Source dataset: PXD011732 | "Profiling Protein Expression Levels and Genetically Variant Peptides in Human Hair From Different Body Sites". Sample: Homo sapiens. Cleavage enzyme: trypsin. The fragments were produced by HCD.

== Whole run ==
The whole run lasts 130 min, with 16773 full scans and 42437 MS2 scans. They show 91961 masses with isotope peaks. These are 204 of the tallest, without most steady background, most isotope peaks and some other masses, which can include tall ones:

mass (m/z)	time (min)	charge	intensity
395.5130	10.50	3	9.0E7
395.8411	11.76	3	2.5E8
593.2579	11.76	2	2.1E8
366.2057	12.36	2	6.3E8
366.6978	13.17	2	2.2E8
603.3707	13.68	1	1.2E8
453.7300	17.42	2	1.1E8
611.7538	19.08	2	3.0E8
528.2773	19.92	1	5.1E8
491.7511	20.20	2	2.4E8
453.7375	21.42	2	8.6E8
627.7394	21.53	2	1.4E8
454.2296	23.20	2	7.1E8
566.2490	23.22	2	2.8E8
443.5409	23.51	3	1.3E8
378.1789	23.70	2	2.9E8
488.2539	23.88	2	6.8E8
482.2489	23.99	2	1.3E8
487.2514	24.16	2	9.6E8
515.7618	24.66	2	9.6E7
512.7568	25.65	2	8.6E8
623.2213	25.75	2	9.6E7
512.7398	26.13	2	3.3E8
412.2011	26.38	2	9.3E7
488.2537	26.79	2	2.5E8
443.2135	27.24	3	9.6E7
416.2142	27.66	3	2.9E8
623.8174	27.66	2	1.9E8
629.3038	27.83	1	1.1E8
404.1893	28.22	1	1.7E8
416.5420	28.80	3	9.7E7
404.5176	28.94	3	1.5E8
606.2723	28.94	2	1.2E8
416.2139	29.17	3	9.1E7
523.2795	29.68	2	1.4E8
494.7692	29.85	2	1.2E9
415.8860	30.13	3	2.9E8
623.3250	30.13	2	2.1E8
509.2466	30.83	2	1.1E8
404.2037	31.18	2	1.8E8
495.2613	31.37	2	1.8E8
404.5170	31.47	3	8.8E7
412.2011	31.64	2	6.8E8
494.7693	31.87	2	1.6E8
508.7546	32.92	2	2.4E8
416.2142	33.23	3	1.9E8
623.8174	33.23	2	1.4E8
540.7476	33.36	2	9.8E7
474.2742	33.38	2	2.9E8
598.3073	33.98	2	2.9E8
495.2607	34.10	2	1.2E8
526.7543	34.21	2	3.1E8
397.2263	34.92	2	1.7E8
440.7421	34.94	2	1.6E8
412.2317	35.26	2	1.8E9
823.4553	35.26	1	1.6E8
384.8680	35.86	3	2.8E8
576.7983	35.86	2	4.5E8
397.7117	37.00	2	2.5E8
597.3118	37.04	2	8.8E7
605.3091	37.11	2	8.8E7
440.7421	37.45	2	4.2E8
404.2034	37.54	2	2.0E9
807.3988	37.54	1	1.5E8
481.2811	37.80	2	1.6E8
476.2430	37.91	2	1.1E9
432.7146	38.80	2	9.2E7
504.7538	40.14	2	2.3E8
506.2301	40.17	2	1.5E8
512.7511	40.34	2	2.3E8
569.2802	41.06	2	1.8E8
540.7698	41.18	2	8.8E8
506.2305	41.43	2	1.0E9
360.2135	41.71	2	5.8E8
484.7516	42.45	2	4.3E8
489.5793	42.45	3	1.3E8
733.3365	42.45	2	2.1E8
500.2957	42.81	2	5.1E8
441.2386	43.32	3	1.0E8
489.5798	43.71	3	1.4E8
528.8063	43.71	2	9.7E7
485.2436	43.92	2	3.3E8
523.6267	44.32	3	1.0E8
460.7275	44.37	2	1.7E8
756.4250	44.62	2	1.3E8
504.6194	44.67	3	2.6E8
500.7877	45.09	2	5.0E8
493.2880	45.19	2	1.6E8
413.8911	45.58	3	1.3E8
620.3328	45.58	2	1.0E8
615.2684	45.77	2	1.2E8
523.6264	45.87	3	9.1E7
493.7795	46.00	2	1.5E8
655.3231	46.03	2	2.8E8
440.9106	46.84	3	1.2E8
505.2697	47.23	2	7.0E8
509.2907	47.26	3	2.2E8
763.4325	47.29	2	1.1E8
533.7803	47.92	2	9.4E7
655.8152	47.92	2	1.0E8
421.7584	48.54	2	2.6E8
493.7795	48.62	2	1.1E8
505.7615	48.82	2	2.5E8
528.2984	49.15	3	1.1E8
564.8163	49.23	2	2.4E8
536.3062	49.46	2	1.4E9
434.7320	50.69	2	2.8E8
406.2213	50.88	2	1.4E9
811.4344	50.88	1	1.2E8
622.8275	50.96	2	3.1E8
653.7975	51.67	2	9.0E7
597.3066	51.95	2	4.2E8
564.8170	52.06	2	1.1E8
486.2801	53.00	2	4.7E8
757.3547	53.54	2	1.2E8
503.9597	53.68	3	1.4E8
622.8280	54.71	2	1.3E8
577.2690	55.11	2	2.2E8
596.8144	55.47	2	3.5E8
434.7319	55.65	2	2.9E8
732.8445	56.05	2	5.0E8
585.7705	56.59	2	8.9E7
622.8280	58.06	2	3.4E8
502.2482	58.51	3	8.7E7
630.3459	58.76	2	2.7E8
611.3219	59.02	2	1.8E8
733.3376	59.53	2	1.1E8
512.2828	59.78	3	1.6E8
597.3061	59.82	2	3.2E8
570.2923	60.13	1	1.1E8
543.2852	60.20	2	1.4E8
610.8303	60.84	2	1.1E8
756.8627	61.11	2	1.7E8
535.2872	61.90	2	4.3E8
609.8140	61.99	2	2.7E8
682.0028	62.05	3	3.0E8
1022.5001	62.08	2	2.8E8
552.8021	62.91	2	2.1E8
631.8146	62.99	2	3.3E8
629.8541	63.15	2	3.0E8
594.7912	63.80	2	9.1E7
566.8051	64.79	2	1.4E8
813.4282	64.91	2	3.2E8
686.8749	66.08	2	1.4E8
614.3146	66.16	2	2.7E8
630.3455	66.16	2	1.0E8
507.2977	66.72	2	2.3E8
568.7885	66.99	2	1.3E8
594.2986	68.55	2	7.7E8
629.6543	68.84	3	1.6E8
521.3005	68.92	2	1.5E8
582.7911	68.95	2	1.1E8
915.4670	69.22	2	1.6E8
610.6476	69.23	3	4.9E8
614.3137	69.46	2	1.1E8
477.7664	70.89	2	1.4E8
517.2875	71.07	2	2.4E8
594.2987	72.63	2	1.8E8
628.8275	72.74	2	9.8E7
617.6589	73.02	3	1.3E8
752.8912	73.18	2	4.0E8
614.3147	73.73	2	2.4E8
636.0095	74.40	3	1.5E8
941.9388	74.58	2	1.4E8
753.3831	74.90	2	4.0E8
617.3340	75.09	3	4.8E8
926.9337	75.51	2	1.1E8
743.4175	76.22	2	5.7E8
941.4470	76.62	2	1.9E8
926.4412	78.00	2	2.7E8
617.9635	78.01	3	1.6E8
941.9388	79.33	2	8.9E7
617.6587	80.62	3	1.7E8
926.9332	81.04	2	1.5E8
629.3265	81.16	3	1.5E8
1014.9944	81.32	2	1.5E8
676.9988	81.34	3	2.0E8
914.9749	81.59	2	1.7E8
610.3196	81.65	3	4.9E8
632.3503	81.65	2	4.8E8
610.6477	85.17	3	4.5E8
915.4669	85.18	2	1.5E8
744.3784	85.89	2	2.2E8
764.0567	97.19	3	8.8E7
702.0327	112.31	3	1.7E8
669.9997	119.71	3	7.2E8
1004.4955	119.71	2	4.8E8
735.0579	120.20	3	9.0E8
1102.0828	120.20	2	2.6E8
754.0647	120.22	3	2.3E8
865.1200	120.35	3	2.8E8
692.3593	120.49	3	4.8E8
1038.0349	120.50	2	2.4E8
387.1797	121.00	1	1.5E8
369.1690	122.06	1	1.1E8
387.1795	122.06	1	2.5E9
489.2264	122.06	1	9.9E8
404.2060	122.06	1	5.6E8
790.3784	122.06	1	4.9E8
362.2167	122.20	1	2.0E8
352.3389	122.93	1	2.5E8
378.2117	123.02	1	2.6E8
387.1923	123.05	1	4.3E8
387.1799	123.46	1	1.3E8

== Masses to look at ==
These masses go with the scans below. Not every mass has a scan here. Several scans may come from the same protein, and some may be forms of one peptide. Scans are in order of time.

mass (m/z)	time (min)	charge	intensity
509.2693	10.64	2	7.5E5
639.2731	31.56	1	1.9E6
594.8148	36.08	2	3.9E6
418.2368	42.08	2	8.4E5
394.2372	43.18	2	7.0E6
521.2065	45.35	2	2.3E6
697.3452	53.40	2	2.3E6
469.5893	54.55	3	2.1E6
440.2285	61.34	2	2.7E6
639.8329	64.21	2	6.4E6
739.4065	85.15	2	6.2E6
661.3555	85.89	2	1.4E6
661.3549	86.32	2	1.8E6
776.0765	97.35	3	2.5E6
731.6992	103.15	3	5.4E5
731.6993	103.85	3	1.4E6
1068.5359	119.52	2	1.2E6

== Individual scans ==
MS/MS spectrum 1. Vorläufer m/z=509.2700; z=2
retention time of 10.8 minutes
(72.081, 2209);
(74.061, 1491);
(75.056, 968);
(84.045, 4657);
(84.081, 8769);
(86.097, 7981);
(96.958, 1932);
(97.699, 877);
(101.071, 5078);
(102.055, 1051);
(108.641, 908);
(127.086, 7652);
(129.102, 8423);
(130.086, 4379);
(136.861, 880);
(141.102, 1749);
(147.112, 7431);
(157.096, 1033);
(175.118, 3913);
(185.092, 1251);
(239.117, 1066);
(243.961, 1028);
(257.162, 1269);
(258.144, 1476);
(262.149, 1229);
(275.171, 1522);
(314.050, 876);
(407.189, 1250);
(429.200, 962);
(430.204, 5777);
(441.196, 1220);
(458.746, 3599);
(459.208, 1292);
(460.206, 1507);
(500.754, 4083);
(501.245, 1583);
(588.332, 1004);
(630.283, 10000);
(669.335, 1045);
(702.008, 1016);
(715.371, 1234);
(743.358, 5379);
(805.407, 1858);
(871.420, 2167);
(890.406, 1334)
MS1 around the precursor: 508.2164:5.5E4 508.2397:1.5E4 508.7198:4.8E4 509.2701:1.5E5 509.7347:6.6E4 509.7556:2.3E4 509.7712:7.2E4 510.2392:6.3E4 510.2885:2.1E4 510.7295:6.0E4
Annotation:
* 147.112 = y1 +K
* 275.171 = y2 +Q
* 588.332 = y5 +AEI
* 430.204 = b4
* 501.245 = b5 +A
* 630.283 = b6 +E
* 743.358 = b7 +I
* 871.420 = b8 +Q
* 129.102 = y1-H2O
* 130.086 = y1-NH3
* 257.162 = y2-H2O
* 258.144 = y2-NH3
* 715.371 = a7
* 500.754 = parent-NH3 2+
* 429.200 = internal N[Deamidated]AEI
* 74.061 = Imm-T
* 84.045 = Imm-E-H2O
* 84.081 = Imm-K-NH3
* 86.097 = Imm-L/I
* 101.071 = Imm-Q
* 102.055 = Imm-E
Sequences that fit:
1. RTGN[Deamidated]AEIQK [0.98]
Source protein: Plakophilin-1 (PKP1, Q13835)

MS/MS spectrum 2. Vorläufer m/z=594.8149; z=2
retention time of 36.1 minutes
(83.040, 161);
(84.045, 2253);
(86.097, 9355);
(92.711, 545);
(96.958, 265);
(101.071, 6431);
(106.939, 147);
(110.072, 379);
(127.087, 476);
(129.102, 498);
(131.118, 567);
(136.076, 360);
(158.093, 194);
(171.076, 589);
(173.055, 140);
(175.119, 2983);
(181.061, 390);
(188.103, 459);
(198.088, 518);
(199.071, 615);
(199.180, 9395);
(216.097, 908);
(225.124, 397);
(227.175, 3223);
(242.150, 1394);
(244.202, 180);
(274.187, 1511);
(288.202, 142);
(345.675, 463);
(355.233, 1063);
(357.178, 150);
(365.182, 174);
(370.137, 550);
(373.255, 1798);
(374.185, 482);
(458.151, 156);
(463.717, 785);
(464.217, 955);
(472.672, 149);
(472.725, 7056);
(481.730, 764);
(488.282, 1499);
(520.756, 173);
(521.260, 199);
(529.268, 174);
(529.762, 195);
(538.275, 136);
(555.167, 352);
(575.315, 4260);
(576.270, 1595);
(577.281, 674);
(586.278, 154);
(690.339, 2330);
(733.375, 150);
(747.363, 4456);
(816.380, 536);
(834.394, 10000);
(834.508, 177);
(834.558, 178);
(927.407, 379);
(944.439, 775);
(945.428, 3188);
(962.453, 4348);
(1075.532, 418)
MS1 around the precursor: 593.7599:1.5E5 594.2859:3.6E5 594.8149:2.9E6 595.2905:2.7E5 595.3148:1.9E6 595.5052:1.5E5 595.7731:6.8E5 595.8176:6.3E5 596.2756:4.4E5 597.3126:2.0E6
Annotation:
* 175.119 = y1 +R
* 274.187 = y2 +V
* 373.255 = y3 +V
* 488.282 = y4 +D
* 575.315 = y5 +S
* 690.339 = y6 +N[Deamidated]
* 345.675 = y6 2+
* 747.363 = y7 +G
* 374.185 = y7 2+
* 834.394 = y8 +S
* 962.453 = y9 +Q
* 481.730 = y9 2+
* 1075.532 = y10 +L
* 538.275 = y10 2+
* 227.175 = b2 +LL
* 355.233 = b3 +Q
* 816.380 = b8
* 158.093 = y1-NH3
* 365.182 = y7-H2O 2+
* 944.439 = y9-H2O
* 945.428 = y9-NH3
* 472.725 = y9-H2O 2+
* 529.268 = y10-H2O 2+
* 529.762 = y10-NH3 2+
* 199.180 = a2
* 173.055 = internal GN[Deamidated]
* 188.103 = internal QS-CO
* 198.088 = internal QS-H2O
* 216.097 = internal QS
* 242.150 = internal LQ
* 84.045 = Imm-Q-NH3
* 86.097 = Imm-L/I
* 101.071 = Imm-Q
Sequences that fit:
1. LLQSGN[Deamidated]SDVVR [0.99]
Source protein: Plakophilin-1 (PKP1, Q13835)

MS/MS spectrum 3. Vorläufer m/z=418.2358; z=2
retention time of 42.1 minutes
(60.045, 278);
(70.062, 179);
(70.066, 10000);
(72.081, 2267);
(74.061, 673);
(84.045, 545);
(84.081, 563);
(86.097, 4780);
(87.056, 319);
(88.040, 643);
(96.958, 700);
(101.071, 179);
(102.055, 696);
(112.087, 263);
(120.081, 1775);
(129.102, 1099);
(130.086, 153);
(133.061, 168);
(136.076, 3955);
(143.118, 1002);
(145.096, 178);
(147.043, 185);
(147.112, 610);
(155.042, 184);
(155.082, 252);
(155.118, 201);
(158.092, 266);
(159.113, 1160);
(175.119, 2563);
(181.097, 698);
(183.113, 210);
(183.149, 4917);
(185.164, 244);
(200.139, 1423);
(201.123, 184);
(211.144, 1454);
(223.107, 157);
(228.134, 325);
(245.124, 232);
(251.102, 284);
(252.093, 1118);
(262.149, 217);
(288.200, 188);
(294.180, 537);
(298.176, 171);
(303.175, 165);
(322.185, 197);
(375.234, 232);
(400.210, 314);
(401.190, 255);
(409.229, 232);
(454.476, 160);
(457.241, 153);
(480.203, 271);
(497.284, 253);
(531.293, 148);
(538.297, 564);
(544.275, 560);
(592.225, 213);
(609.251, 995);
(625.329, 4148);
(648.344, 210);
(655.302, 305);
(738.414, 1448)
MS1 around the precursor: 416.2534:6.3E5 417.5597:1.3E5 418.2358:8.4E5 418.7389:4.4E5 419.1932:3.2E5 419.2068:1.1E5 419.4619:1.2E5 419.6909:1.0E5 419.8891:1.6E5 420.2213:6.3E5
Annotation:
* 175.119 = y1 +R
* 262.149 = y2 +S
* 375.234 = y3 +L
* 538.297 = y4 +Y
* 625.329 = y5 +S
* 738.414 = y6 +L
* 211.144 = b2 +PL
* 298.176 = b3 +S
* 158.092 = y1-NH3
* 245.124 = y2-NH3
* 183.149 = a2
* 409.229 = parent-H2O 2+
* 183.113 = internal LS-H2O
* 201.123 = internal LS
* 223.107 = internal SY-CO
* 251.102 = internal SY
* 60.045 = Imm-S
* 70.066 = Imm-P
* 86.097 = Imm-L/I
* 112.087 = Imm-R-NH3
* 136.076 = Imm-Y
Sequences that fit:
1. PLSYLSR [0.99]
Source protein: Keratin-associated protein 24-1 (KRTAP24-1, Q3LI83) (or a close relative)

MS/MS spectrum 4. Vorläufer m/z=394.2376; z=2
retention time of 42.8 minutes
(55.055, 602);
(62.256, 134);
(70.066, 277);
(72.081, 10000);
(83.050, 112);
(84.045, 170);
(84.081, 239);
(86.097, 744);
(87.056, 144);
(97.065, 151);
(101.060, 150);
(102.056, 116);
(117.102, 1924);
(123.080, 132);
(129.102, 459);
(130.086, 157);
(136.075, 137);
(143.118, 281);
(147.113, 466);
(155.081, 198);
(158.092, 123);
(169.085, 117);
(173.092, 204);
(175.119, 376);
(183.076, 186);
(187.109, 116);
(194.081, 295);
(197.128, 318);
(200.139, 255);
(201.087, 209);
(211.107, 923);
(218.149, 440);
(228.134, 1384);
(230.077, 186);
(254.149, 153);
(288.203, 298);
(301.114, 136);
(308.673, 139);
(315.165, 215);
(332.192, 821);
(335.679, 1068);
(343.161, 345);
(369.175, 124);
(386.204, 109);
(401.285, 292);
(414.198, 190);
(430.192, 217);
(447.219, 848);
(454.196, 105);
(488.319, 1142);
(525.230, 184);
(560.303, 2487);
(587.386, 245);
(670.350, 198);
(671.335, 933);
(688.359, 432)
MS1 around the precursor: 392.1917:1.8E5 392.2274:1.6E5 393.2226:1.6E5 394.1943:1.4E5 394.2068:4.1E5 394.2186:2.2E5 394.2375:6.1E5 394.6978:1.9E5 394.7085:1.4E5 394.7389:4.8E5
Annotation:
* 175.119 = y1 +R
* 288.203 = y2 +L
* 401.285 = y3 +L
* 488.319 = y4 +S
* 587.386 = y5 +V
* 201.087 = b2 +EA
* 158.092 = y1-NH3
* 183.076 = b2-H2O
* 369.175 = b4-H2O
* 102.056 = a1
* 173.092 = a2
* 187.109 = internal VS
* 72.081 = Imm-V
* 84.045 = Imm-E-H2O
* 86.097 = Imm-L/I
Sequences that fit:
1. EAVSLLR [0.75]
2. none of these [0.25]
Source protein: Plakophilin-1 (PKP1, Q13835), if the peptide is right

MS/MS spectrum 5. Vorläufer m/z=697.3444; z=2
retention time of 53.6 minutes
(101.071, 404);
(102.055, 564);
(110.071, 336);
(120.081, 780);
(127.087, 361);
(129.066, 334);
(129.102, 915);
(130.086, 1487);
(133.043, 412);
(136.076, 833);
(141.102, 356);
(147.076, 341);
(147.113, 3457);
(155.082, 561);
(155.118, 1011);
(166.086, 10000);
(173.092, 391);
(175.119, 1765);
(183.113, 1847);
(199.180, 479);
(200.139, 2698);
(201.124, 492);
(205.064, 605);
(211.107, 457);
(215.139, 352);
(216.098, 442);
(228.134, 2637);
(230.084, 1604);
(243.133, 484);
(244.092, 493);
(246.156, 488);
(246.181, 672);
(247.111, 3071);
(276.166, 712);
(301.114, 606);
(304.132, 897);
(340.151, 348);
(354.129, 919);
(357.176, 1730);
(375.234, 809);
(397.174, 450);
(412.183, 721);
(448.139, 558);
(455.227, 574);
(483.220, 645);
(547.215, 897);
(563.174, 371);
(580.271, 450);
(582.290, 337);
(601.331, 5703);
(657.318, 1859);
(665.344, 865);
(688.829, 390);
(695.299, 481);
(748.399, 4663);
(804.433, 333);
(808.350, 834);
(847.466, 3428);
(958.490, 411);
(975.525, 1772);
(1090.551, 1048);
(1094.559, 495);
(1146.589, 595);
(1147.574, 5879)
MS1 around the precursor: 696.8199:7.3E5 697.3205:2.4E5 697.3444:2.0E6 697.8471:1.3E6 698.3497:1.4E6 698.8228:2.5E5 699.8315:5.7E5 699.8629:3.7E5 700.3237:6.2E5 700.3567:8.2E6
Annotation:
* 175.119 = y1 +R
* 276.166 = y2 +T
* 375.234 = y3 +V
* 601.331 = y5 +PE
* 748.399 = y6 +F
* 847.466 = y7 +V
* 975.525 = y8 +Q
* 1090.551 = y9 +N[Deamidated]
* 1147.574 = y10 +G
* 247.111 = b2 +VM[Oxidation]
* 304.132 = b3 +G
* 547.215 = b5 +N[Deamidated]Q
* 958.490 = y8-NH3
* 183.113 = b2-CH4SO
* 483.220 = b5-CH4SO
* 582.290 = b6-CH4SO
* 665.344 = parent-CH4SO 2+
* 688.829 = parent-NH3 2+
* 301.114 = internal GN[Deamidated]Q
* 101.071 = Imm-Q
* 102.055 = Imm-E
* 120.081 = Imm-F
Sequences that fit:
1. VM[Oxidation]GN[Deamidated]QVFPEVTR [0.99]
Source protein: Plakophilin-1 (PKP1, Q13835)

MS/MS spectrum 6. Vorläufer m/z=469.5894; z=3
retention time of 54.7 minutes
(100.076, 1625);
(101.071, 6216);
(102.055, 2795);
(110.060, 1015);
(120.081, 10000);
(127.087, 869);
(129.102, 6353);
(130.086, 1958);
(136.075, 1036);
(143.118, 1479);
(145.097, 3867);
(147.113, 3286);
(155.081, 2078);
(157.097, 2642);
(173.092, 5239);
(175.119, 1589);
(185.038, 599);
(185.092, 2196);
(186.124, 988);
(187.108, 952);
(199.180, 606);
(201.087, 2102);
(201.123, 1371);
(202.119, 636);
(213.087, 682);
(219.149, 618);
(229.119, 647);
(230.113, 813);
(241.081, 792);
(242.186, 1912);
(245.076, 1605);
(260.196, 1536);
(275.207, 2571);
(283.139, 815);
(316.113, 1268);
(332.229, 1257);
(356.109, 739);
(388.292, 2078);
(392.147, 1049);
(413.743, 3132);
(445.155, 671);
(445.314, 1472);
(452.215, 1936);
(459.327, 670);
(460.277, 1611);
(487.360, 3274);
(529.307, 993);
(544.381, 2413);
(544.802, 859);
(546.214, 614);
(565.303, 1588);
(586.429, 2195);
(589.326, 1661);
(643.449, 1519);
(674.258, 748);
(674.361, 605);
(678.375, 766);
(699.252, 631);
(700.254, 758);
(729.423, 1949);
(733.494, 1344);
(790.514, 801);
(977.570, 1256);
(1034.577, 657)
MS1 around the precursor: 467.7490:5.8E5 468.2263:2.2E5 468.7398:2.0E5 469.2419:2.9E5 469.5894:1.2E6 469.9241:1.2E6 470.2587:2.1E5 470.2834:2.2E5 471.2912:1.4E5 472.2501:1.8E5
Annotation:
* 147.113 = y1 +K
* 275.207 = y2 +K
* 388.292 = y3 +L
* 487.360 = y4 +V
* 586.429 = y5 +V
* 733.494 = y6 +F
* 674.258 = b6
* 129.102 = y1-H2O
* 130.086 = y1-NH3
* 544.802 = y9-NH3 2+
* 213.087 = b2-H2O
* 102.055 = a1
* 120.081 = Imm-F
Sequences that fit:
1. [Formyl]-TTAENEFVVLKK [0.50]
2. TT[Formyl]AENEFVVLKK [0.25]
3. T[Formyl]TAENEFVVLKK [0.10]
Source protein: Keratin, type II cytoskeletal 73 (KRT73, Q86Y46) (or a close relative)

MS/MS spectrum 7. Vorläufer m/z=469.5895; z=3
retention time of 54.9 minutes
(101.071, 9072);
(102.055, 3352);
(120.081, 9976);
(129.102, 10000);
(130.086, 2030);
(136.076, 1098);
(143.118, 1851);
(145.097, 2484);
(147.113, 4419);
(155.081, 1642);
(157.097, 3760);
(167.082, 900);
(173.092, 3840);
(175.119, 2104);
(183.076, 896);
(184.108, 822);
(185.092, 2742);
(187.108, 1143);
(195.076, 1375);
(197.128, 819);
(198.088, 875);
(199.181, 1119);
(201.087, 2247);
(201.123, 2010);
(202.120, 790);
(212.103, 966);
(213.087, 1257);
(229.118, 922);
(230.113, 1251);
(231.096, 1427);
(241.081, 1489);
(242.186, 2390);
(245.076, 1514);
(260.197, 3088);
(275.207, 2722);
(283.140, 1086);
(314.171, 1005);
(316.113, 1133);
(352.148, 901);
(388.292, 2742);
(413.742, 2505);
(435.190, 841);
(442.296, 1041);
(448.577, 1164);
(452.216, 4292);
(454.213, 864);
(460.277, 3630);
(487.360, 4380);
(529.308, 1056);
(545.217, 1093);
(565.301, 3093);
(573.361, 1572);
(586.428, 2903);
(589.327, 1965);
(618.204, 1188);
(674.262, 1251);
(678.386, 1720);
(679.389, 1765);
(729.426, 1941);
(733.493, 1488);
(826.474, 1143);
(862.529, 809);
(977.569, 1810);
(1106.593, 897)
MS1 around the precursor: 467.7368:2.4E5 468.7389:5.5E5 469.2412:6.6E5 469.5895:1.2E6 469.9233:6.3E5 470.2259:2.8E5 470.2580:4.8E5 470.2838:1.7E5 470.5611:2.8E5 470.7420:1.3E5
Annotation:
* 147.113 = y1 +K
* 275.207 = y2 +K
* 388.292 = y3 +L
* 487.360 = y4 +V
* 586.428 = y5 +V
* 733.493 = y6 +F
* 862.529 = y7 +E
* 231.096 = b2 +[Formyl]-TT
* 545.217 = b5 +AEN
* 674.262 = b6 +E
* 129.102 = y1-H2O
* 130.086 = y1-NH3
* 213.087 = b2-H2O
* 102.055 = a1
* 120.081 = Imm-F
Sequences that fit:
1. [Formyl]-TTAENEFVVLKK [0.40]
2. TT[Formyl]AENEFVVLKK [0.35]
3. T[Formyl]TAENEFVVLKK [0.15]
Source protein: Keratin, type II cytoskeletal 73 (KRT73, Q86Y46) (or a close relative)

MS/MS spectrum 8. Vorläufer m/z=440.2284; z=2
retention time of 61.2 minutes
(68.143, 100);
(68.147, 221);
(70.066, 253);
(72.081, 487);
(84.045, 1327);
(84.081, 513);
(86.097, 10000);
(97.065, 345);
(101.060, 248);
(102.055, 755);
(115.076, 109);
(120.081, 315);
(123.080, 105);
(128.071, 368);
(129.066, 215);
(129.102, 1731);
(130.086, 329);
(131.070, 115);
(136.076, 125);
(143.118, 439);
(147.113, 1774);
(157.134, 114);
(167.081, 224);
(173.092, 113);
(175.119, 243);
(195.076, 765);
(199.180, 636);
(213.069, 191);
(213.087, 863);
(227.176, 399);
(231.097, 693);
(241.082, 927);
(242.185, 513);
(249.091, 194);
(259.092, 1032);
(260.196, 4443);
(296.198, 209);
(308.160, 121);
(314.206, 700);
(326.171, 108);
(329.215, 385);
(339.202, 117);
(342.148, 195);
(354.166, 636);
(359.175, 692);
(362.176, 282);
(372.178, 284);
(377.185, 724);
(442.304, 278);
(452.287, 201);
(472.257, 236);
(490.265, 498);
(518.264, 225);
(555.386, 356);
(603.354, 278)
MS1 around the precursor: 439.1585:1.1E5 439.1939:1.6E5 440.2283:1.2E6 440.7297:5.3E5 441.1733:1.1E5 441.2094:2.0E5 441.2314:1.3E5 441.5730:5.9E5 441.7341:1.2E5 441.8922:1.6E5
Annotation:
* 147.113 = y1 +K
* 260.196 = y2 +L
* 259.092 = b2 +EE
* 372.178 = b3 +I
* 129.102 = y1-H2O
* 130.086 = y1-NH3
* 242.185 = y2-H2O
* 490.265 = y4-H2O
* 603.354 = y5-H2O
* 241.082 = b2-H2O
* 354.166 = b3-H2O
* 102.055 = a1
* 231.097 = a2
* 249.091 = internal M[Oxidation]T
* 362.176 = internal IM[Oxidation]T
* 84.045 = Imm-E-H2O
* 84.081 = Imm-K-NH3
* 86.097 = Imm-L/I
Sequences that fit:
1. EEIM[Oxidation]TLK [0.45]
2. EELM[Oxidation]TIK [0.45]
Source protein: Suppression of tumorigenicity 18 protein (ST18, O60284) (or a close relative)

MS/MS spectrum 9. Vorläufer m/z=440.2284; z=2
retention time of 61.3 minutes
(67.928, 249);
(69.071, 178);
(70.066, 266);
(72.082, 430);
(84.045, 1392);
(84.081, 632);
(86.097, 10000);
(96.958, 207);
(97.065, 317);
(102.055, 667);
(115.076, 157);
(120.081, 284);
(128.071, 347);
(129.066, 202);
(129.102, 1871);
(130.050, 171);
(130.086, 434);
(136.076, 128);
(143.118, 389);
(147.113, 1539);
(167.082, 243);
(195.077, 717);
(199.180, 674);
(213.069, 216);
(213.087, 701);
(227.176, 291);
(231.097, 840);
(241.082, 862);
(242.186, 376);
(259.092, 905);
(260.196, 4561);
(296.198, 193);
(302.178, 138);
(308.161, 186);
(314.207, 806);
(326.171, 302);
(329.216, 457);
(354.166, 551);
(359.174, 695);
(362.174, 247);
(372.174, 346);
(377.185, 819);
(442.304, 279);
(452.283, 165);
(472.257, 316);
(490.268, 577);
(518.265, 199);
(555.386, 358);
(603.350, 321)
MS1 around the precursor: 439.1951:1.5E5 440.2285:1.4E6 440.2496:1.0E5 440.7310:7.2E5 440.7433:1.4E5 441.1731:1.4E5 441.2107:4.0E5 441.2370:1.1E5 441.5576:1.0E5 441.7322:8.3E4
Annotation:
* 147.113 = y1 +K
* 260.196 = y2 +L
* 231.097 = b2 +ET
* 129.102 = y1-H2O
* 130.086 = y1-NH3
* 242.186 = y2-H2O
* 518.265 = y4-H2O
* 213.087 = b2-H2O
* 326.171 = b3-H2O
* 102.055 = a1
* 84.045 = Imm-E-H2O
* 84.081 = Imm-K-NH3
* 86.097 = Imm-L/I
Sequences that fit:
1. ETIEM[Oxidation]LK [0.35]
2. EEIM[Oxidation]TLK [0.15]
3. EELM[Oxidation]TIK [0.15]
4. none of these [0.35]

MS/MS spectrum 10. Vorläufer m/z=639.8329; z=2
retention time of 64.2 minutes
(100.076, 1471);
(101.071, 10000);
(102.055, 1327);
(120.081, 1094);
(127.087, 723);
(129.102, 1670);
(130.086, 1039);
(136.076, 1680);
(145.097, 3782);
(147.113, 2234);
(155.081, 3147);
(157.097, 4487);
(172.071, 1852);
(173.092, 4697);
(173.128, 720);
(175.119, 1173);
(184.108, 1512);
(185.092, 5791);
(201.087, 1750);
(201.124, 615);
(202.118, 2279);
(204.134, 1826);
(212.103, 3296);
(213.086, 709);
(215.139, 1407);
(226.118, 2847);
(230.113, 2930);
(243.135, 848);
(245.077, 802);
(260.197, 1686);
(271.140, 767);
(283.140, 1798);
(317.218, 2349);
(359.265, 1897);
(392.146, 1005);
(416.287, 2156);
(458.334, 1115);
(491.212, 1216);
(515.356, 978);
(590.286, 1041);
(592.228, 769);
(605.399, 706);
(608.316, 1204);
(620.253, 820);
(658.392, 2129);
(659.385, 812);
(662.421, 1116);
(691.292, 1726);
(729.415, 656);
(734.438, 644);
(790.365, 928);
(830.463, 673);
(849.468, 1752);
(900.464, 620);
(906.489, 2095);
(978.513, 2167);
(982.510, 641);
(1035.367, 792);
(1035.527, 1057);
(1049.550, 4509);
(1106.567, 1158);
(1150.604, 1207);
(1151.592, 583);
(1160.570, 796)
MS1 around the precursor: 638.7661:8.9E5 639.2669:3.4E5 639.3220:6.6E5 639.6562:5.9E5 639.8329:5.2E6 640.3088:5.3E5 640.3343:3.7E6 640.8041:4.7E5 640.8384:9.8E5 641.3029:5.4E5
Annotation:
* 147.113 = y1 +K
* 260.197 = y2 +L
* 359.265 = y3 +V
* 458.334 = y4 +V
* 605.399 = y5 +F
* 734.438 = y6 +E
* 129.102 = y1-H2O
* 130.086 = y1-NH3
* 213.086 = b2-H2O
* 102.055 = a1
* 120.081 = Imm-F
Sequences that fit:
1. [Formyl]-TTAENEFVVLK [0.20]
2. TT[Formyl]AENEFVVLK [0.10]
3. none of these [0.70]
Source protein: Keratin, type II cytoskeletal 73 (KRT73, Q86Y46) (or a close relative), if the peptide is right

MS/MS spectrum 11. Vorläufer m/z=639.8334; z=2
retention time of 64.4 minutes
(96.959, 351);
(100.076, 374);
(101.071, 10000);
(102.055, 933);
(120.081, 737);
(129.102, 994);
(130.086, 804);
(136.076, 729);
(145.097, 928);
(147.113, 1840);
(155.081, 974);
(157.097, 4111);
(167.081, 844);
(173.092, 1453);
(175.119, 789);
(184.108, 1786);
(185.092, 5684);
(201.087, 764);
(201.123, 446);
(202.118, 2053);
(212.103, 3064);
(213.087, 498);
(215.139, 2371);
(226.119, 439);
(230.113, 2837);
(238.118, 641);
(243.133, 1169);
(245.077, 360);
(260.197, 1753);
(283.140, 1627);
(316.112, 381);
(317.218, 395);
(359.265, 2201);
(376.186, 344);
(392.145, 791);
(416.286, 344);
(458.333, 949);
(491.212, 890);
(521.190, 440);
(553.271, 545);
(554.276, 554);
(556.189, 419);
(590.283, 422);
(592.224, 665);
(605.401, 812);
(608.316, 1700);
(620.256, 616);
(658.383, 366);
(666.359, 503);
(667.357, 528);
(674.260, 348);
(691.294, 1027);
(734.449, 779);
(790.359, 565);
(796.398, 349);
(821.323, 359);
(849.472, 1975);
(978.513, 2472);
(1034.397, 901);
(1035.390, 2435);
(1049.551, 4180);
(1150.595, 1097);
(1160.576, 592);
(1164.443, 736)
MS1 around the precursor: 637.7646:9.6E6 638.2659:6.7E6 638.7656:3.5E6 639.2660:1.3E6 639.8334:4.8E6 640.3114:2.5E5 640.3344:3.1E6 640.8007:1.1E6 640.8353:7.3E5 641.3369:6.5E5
Annotation:
* 147.113 = y1 +K
* 260.197 = y2 +L
* 359.265 = y3 +V
* 458.333 = y4 +V
* 605.401 = y5 +F
* 734.449 = y6 +E
* 674.260 = b6
* 821.323 = b7 +F
* 129.102 = y1-H2O
* 130.086 = y1-NH3
* 213.087 = b2-H2O
* 102.055 = a1
* 120.081 = Imm-F
Sequences that fit:
1. [Formyl]-TTAENEFVVLK [0.25]
2. TT[Formyl]AENEFVVLK [0.10]
3. none of these [0.65]
Source protein: Keratin, type II cytoskeletal 73 (KRT73, Q86Y46) (or a close relative), if the peptide is right

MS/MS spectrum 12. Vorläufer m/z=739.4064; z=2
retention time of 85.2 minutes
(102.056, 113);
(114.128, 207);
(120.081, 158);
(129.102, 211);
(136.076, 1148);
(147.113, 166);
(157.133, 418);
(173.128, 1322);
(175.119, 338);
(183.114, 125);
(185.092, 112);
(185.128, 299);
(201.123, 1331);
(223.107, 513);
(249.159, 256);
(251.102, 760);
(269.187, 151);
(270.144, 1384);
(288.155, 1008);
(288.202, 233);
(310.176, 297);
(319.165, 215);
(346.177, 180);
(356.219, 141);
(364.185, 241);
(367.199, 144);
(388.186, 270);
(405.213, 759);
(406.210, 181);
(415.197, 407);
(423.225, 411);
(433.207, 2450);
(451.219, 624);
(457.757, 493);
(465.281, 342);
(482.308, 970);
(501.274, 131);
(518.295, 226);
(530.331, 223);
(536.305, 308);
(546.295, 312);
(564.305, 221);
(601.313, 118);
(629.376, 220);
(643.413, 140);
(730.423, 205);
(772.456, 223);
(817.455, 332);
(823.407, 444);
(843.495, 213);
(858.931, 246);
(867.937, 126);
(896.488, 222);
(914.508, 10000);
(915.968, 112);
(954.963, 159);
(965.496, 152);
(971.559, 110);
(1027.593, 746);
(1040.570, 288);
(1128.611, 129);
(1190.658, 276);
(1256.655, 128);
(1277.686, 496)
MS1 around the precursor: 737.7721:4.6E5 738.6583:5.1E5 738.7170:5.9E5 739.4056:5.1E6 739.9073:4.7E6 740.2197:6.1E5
Annotation:
* 175.119 = y1 +R
* 288.202 = y2 +L
* 482.308 = y4 +PP
* 629.376 = y5 +F
* 730.423 = y6 +T
* 817.455 = y7 +S
* 914.508 = y8 +P
* 457.757 = y8 2+
* 1027.593 = y9 +I
* 1190.658 = y10 +Y
* 1277.686 = y11 +S
* 201.123 = b2 +SL
* 288.155 = b3 +S
* 451.219 = b4 +Y
* 564.305 = b5 +I
* 465.281 = y4-NH3
* 183.114 = b2-H2O
* 270.144 = b3-H2O
* 433.207 = b4-H2O
* 546.295 = b5-H2O
* 173.128 = a2
* 423.225 = a4
* 536.305 = a5
* 185.092 = internal PS
* 223.107 = internal SY-CO
* 251.102 = internal SY
* 346.177 = internal TFP
* 364.185 = internal LSY
* 120.081 = Imm-F
* 136.076 = Imm-Y
Sequences that fit:
1. SLSYIPSTFPPLR [0.99]
Source protein: Keratin-associated protein 24-1 (KRTAP24-1, Q3LI83) (or a close relative)

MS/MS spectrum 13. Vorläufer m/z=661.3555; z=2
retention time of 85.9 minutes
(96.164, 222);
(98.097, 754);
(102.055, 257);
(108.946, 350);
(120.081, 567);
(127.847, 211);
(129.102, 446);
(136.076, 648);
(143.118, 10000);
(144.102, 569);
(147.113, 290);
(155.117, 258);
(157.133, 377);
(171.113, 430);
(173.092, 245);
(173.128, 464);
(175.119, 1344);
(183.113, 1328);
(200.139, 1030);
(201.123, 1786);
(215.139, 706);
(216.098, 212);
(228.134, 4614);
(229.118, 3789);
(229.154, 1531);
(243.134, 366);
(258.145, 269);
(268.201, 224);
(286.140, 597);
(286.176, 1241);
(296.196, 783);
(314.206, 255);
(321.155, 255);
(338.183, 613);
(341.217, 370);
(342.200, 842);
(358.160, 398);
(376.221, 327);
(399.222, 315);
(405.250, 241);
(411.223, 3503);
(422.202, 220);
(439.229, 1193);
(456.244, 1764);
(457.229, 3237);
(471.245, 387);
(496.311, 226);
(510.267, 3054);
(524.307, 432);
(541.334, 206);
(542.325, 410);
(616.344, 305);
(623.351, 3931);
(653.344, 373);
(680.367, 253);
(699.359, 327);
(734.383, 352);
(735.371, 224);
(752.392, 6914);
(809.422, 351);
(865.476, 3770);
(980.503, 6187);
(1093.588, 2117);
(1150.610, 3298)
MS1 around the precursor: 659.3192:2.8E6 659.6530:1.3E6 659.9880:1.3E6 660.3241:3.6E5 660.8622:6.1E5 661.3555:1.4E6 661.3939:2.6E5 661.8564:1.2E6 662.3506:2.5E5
Annotation:
* 175.119 = y1 +R
* 338.183 = y2 +Y
* 439.229 = y3 +T
* 510.267 = y4 +A
* 623.351 = y5 +I
* 752.392 = y6 +E
* 865.476 = y7 +I
* 980.503 = y8 +D
* 1093.588 = y9 +L
* 229.118 = b2 +[Formyl]-LS
* 342.200 = b3 +L
* 457.229 = b4 +D
* 699.359 = b6 +IE
* 321.155 = y2-NH3
* 422.202 = y3-NH3
* 734.383 = y6-H2O
* 735.371 = y6-NH3
* 201.123 = a2
* 314.206 = a3
* 173.092 = internal AT
* 215.139 = internal IE-CO
* 243.134 = internal IE
* 286.176 = internal IAT
* 358.160 = internal DIE
* 471.245 = internal LDIE
* 102.055 = Imm-E
* 136.076 = Imm-Y
Sequences that fit:
1. [Formyl]-LSLDIEIATYR [0.65]
2. LS[Formyl]LDIEIATYR [0.25]
Source protein: Keratin, type II cytoskeletal 73 (KRT73, Q86Y46) (or a close relative)

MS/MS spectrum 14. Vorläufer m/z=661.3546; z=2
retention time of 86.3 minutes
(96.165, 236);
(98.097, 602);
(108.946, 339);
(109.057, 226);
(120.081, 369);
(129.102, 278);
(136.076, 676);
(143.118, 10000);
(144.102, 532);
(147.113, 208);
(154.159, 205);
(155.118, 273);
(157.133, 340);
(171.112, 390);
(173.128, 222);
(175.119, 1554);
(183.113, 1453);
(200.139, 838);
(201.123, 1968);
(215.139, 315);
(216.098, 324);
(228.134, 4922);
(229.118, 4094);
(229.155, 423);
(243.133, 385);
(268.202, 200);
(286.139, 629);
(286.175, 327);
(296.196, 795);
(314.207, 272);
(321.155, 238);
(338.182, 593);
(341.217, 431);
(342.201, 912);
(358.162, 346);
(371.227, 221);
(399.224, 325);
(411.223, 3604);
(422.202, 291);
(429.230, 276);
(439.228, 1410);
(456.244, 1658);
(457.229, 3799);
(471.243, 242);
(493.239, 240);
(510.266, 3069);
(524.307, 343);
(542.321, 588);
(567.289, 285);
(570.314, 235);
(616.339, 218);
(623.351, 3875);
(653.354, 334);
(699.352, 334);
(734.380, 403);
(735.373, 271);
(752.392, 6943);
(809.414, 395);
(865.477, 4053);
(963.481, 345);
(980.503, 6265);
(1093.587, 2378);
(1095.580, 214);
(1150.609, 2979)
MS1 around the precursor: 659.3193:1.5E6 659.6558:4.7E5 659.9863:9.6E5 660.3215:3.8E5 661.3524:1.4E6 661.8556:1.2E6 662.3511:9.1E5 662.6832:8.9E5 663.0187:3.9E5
Annotation:
* 175.119 = y1 +R
* 338.182 = y2 +Y
* 439.228 = y3 +T
* 510.266 = y4 +A
* 623.351 = y5 +I
* 752.392 = y6 +E
* 865.477 = y7 +I
* 980.503 = y8 +D
* 1093.587 = y9 +L
* 229.118 = b2 +[Formyl]-LS
* 342.201 = b3 +L
* 457.229 = b4 +D
* 570.314 = b5 +I
* 699.352 = b6 +E
* 321.155 = y2-NH3
* 422.202 = y3-NH3
* 493.239 = y4-NH3
* 734.380 = y6-H2O
* 735.373 = y6-NH3
* 963.481 = y8-NH3
* 201.123 = a2
* 314.207 = a3
* 429.230 = a4
* 542.321 = a5
* 215.139 = internal IE-CO
* 243.133 = internal IE
* 286.175 = internal IAT
* 358.162 = internal DIE
* 471.243 = internal LDIE
* 136.076 = Imm-Y
Sequences that fit:
1. [Formyl]-LSLDIEIATYR [0.80]
2. LS[Formyl]LDIEIATYR [0.10]
Source protein: Keratin, type II cytoskeletal 73 (KRT73, Q86Y46) (or a close relative)

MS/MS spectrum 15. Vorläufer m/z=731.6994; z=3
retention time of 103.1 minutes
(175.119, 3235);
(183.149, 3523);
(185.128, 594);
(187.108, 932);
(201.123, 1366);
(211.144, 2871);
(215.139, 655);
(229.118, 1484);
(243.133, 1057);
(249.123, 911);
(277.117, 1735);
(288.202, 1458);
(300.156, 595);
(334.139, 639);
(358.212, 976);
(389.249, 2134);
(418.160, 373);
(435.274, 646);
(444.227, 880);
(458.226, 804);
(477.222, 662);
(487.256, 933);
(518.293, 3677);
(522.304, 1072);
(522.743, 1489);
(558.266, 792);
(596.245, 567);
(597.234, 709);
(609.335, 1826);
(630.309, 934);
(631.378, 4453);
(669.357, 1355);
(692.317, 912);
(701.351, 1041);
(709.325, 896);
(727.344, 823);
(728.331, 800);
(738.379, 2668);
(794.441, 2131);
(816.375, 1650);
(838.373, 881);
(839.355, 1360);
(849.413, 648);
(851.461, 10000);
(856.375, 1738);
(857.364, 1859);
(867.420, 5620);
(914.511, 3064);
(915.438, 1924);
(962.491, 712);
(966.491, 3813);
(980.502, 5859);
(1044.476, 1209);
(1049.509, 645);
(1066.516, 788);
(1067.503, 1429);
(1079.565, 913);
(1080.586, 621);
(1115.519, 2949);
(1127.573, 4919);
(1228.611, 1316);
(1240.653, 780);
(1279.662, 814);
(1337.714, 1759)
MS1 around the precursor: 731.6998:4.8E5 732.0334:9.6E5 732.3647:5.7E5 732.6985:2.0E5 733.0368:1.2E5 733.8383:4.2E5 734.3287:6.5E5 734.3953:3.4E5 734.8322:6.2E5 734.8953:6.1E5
Annotation: none
Sequences that fit: unknown

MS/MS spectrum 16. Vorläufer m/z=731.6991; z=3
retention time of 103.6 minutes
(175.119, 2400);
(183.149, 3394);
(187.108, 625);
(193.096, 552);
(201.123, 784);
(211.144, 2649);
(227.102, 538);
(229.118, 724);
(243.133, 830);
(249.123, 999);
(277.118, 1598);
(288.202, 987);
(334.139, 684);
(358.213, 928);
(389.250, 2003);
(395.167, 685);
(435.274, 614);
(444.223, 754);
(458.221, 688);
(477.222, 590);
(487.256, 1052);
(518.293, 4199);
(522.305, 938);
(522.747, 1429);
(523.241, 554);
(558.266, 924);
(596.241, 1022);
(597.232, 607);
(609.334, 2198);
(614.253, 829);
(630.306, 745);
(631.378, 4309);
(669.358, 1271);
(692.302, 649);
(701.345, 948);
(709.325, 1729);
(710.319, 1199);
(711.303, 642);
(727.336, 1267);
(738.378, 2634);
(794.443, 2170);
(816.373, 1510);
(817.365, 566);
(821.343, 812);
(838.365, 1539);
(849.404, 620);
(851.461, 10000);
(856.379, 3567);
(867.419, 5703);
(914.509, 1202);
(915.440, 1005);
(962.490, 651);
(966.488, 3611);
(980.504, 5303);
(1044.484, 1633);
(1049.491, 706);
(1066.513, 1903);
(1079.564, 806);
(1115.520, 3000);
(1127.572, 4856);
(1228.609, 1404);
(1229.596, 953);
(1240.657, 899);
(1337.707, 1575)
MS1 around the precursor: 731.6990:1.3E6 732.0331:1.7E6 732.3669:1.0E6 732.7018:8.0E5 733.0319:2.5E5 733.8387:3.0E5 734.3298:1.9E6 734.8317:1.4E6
Annotation:
* 816.373 = b7
* 915.440 = b8 +V
* 458.221 = b8 2+
* 1044.484 = b9 +E
* 522.747 = b9 2+
* 1115.520 = b10 +A
* 558.266 = b10 2+
* 1228.609 = b11 +L
* 849.404 = y7-NH3
Sequences that fit:
1. K[Carboxymethyl]SDLEANVEALVEESNFLK [0.30]
2. none of these [0.70]

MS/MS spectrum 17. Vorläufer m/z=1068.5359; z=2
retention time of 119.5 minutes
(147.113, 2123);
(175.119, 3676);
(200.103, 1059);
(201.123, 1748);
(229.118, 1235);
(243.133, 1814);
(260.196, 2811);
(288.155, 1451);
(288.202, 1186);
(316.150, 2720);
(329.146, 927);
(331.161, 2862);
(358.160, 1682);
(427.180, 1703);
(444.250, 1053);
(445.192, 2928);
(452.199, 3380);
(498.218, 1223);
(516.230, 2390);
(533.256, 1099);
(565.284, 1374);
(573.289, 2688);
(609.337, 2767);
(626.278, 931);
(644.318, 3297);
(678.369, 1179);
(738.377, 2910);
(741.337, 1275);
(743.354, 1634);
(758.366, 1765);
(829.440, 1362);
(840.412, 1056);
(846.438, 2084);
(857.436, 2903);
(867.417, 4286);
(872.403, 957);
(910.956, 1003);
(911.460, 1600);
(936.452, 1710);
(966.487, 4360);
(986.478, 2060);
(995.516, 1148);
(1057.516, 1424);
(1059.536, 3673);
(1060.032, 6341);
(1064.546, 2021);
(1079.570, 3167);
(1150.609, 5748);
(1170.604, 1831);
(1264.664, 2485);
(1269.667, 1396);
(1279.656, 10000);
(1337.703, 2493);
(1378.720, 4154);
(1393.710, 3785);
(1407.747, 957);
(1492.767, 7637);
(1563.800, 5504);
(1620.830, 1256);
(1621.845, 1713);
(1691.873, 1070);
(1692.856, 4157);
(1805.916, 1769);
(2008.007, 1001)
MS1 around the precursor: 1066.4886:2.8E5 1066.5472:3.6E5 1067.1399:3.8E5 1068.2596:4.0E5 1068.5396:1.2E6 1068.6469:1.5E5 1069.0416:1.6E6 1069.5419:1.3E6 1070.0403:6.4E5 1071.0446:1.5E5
Annotation:
* 175.119 = y1 +R
* 288.202 = y2 +L
* 609.337 = y5 +SSF
* 738.377 = y6 +E
* 867.417 = y7 +E
* 966.487 = y8 +V
* 1079.570 = y9 +L
* 1150.609 = y10 +A
* 1279.656 = y11 +E
* 1378.720 = y12 +V
* 1492.767 = y13 +N
* 1563.800 = y14 +A
* 1692.856 = y15 +E
* 1805.916 = y16 +L
* 2008.007 = y18 +SD
* 331.161 = b3 +KSD
* 444.250 = b4 +L
* 573.289 = b5 +E
* 644.318 = b6 +A
* 758.366 = b7 +N
* 857.436 = b8 +V
* 986.478 = b9 +E
* 1057.516 = b10 +A
* 1170.604 = b11 +L
* 1269.667 = b12 +V
* 741.337 = b7-NH3
* 840.412 = b8-NH3
* 829.440 = a8
* 1059.536 = parent-H2O 2+
* 1060.032 = parent-NH3 2+
* 201.123 = internal DL-CO
* 229.118 = internal DL
* 243.133 = internal LE
* 316.150 = internal SDL
* 358.160 = internal DLE
* 445.192 = internal SDLE
Sequences that fit:
1. KSDLEANVEALVEESSFLR [0.90]
Source protein: Keratin, type II cuticular Hb5 (KRT85, P78386) (or a close relative)

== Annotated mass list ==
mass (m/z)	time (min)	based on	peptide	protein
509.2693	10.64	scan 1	RTGN[Deamidated]AEIQK	PKP1
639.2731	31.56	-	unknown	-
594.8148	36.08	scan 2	LLQSGN[Deamidated]SDVVR	PKP1
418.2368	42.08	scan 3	PLSYLSR	KRTAP24-1 (or a close relative)
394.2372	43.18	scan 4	EAVSLLR (uncertain)	PKP1, if the peptide is right
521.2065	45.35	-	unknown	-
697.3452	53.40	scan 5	VM[Oxidation]GN[Deamidated]QVFPEVTR	PKP1
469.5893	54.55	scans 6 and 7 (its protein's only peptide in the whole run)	[Formyl]-TTAENEFVVLKK (site uncertain)	KRT73 (or a close relative) (rests on one peptide)
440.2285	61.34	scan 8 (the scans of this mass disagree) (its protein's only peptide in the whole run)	EEIM[Oxidation]TLK (I or L uncertain)	ST18 (or a close relative) (rests on one peptide)
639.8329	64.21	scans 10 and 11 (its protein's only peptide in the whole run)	[Formyl]-TTAENEFVVLK (only a guess)	KRT73 (or a close relative), if the peptide is right (rests on one peptide)
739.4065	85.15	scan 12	SLSYIPSTFPPLR	KRTAP24-1 (or a close relative)
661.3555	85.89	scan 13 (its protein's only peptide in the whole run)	[Formyl]-LSLDIEIATYR (site uncertain)	KRT73 (or a close relative) (rests on one peptide)
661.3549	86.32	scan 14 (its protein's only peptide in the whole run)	[Formyl]-LSLDIEIATYR (site uncertain)	KRT73 (or a close relative) (rests on one peptide)
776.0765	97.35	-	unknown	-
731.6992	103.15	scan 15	unknown	-
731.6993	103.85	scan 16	K[Carboxymethyl]SDLEANVEALVEESNFLK (only a guess)	-
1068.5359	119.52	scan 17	KSDLEANVEALVEESSFLR	KRT85 (or a close relative)

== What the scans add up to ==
- Scans 1, 2 and 5: 3 peptides of Plakophilin-1 (PKP1, Q13835). These scans cover residues 340-348, 603-613 and 631-642 of its 747 residues. Scan 4 may belong here too.
- Scans 3 and 12: 2 peptides of Keratin-associated protein 24-1 (KRTAP24-1, Q3LI83). These scans cover residues 220-226 and 230-242 of its 254 residues.
- Scans 6, 7, 13 and 14: 2 peptides of Keratin, type II cytoskeletal 73 (KRT73, Q86Y46). These scans cover residues 230-241 and 425-435 of its 540 residues. 1 of the peptides could also come from a close relative. Scans 10 and 11 may belong here too.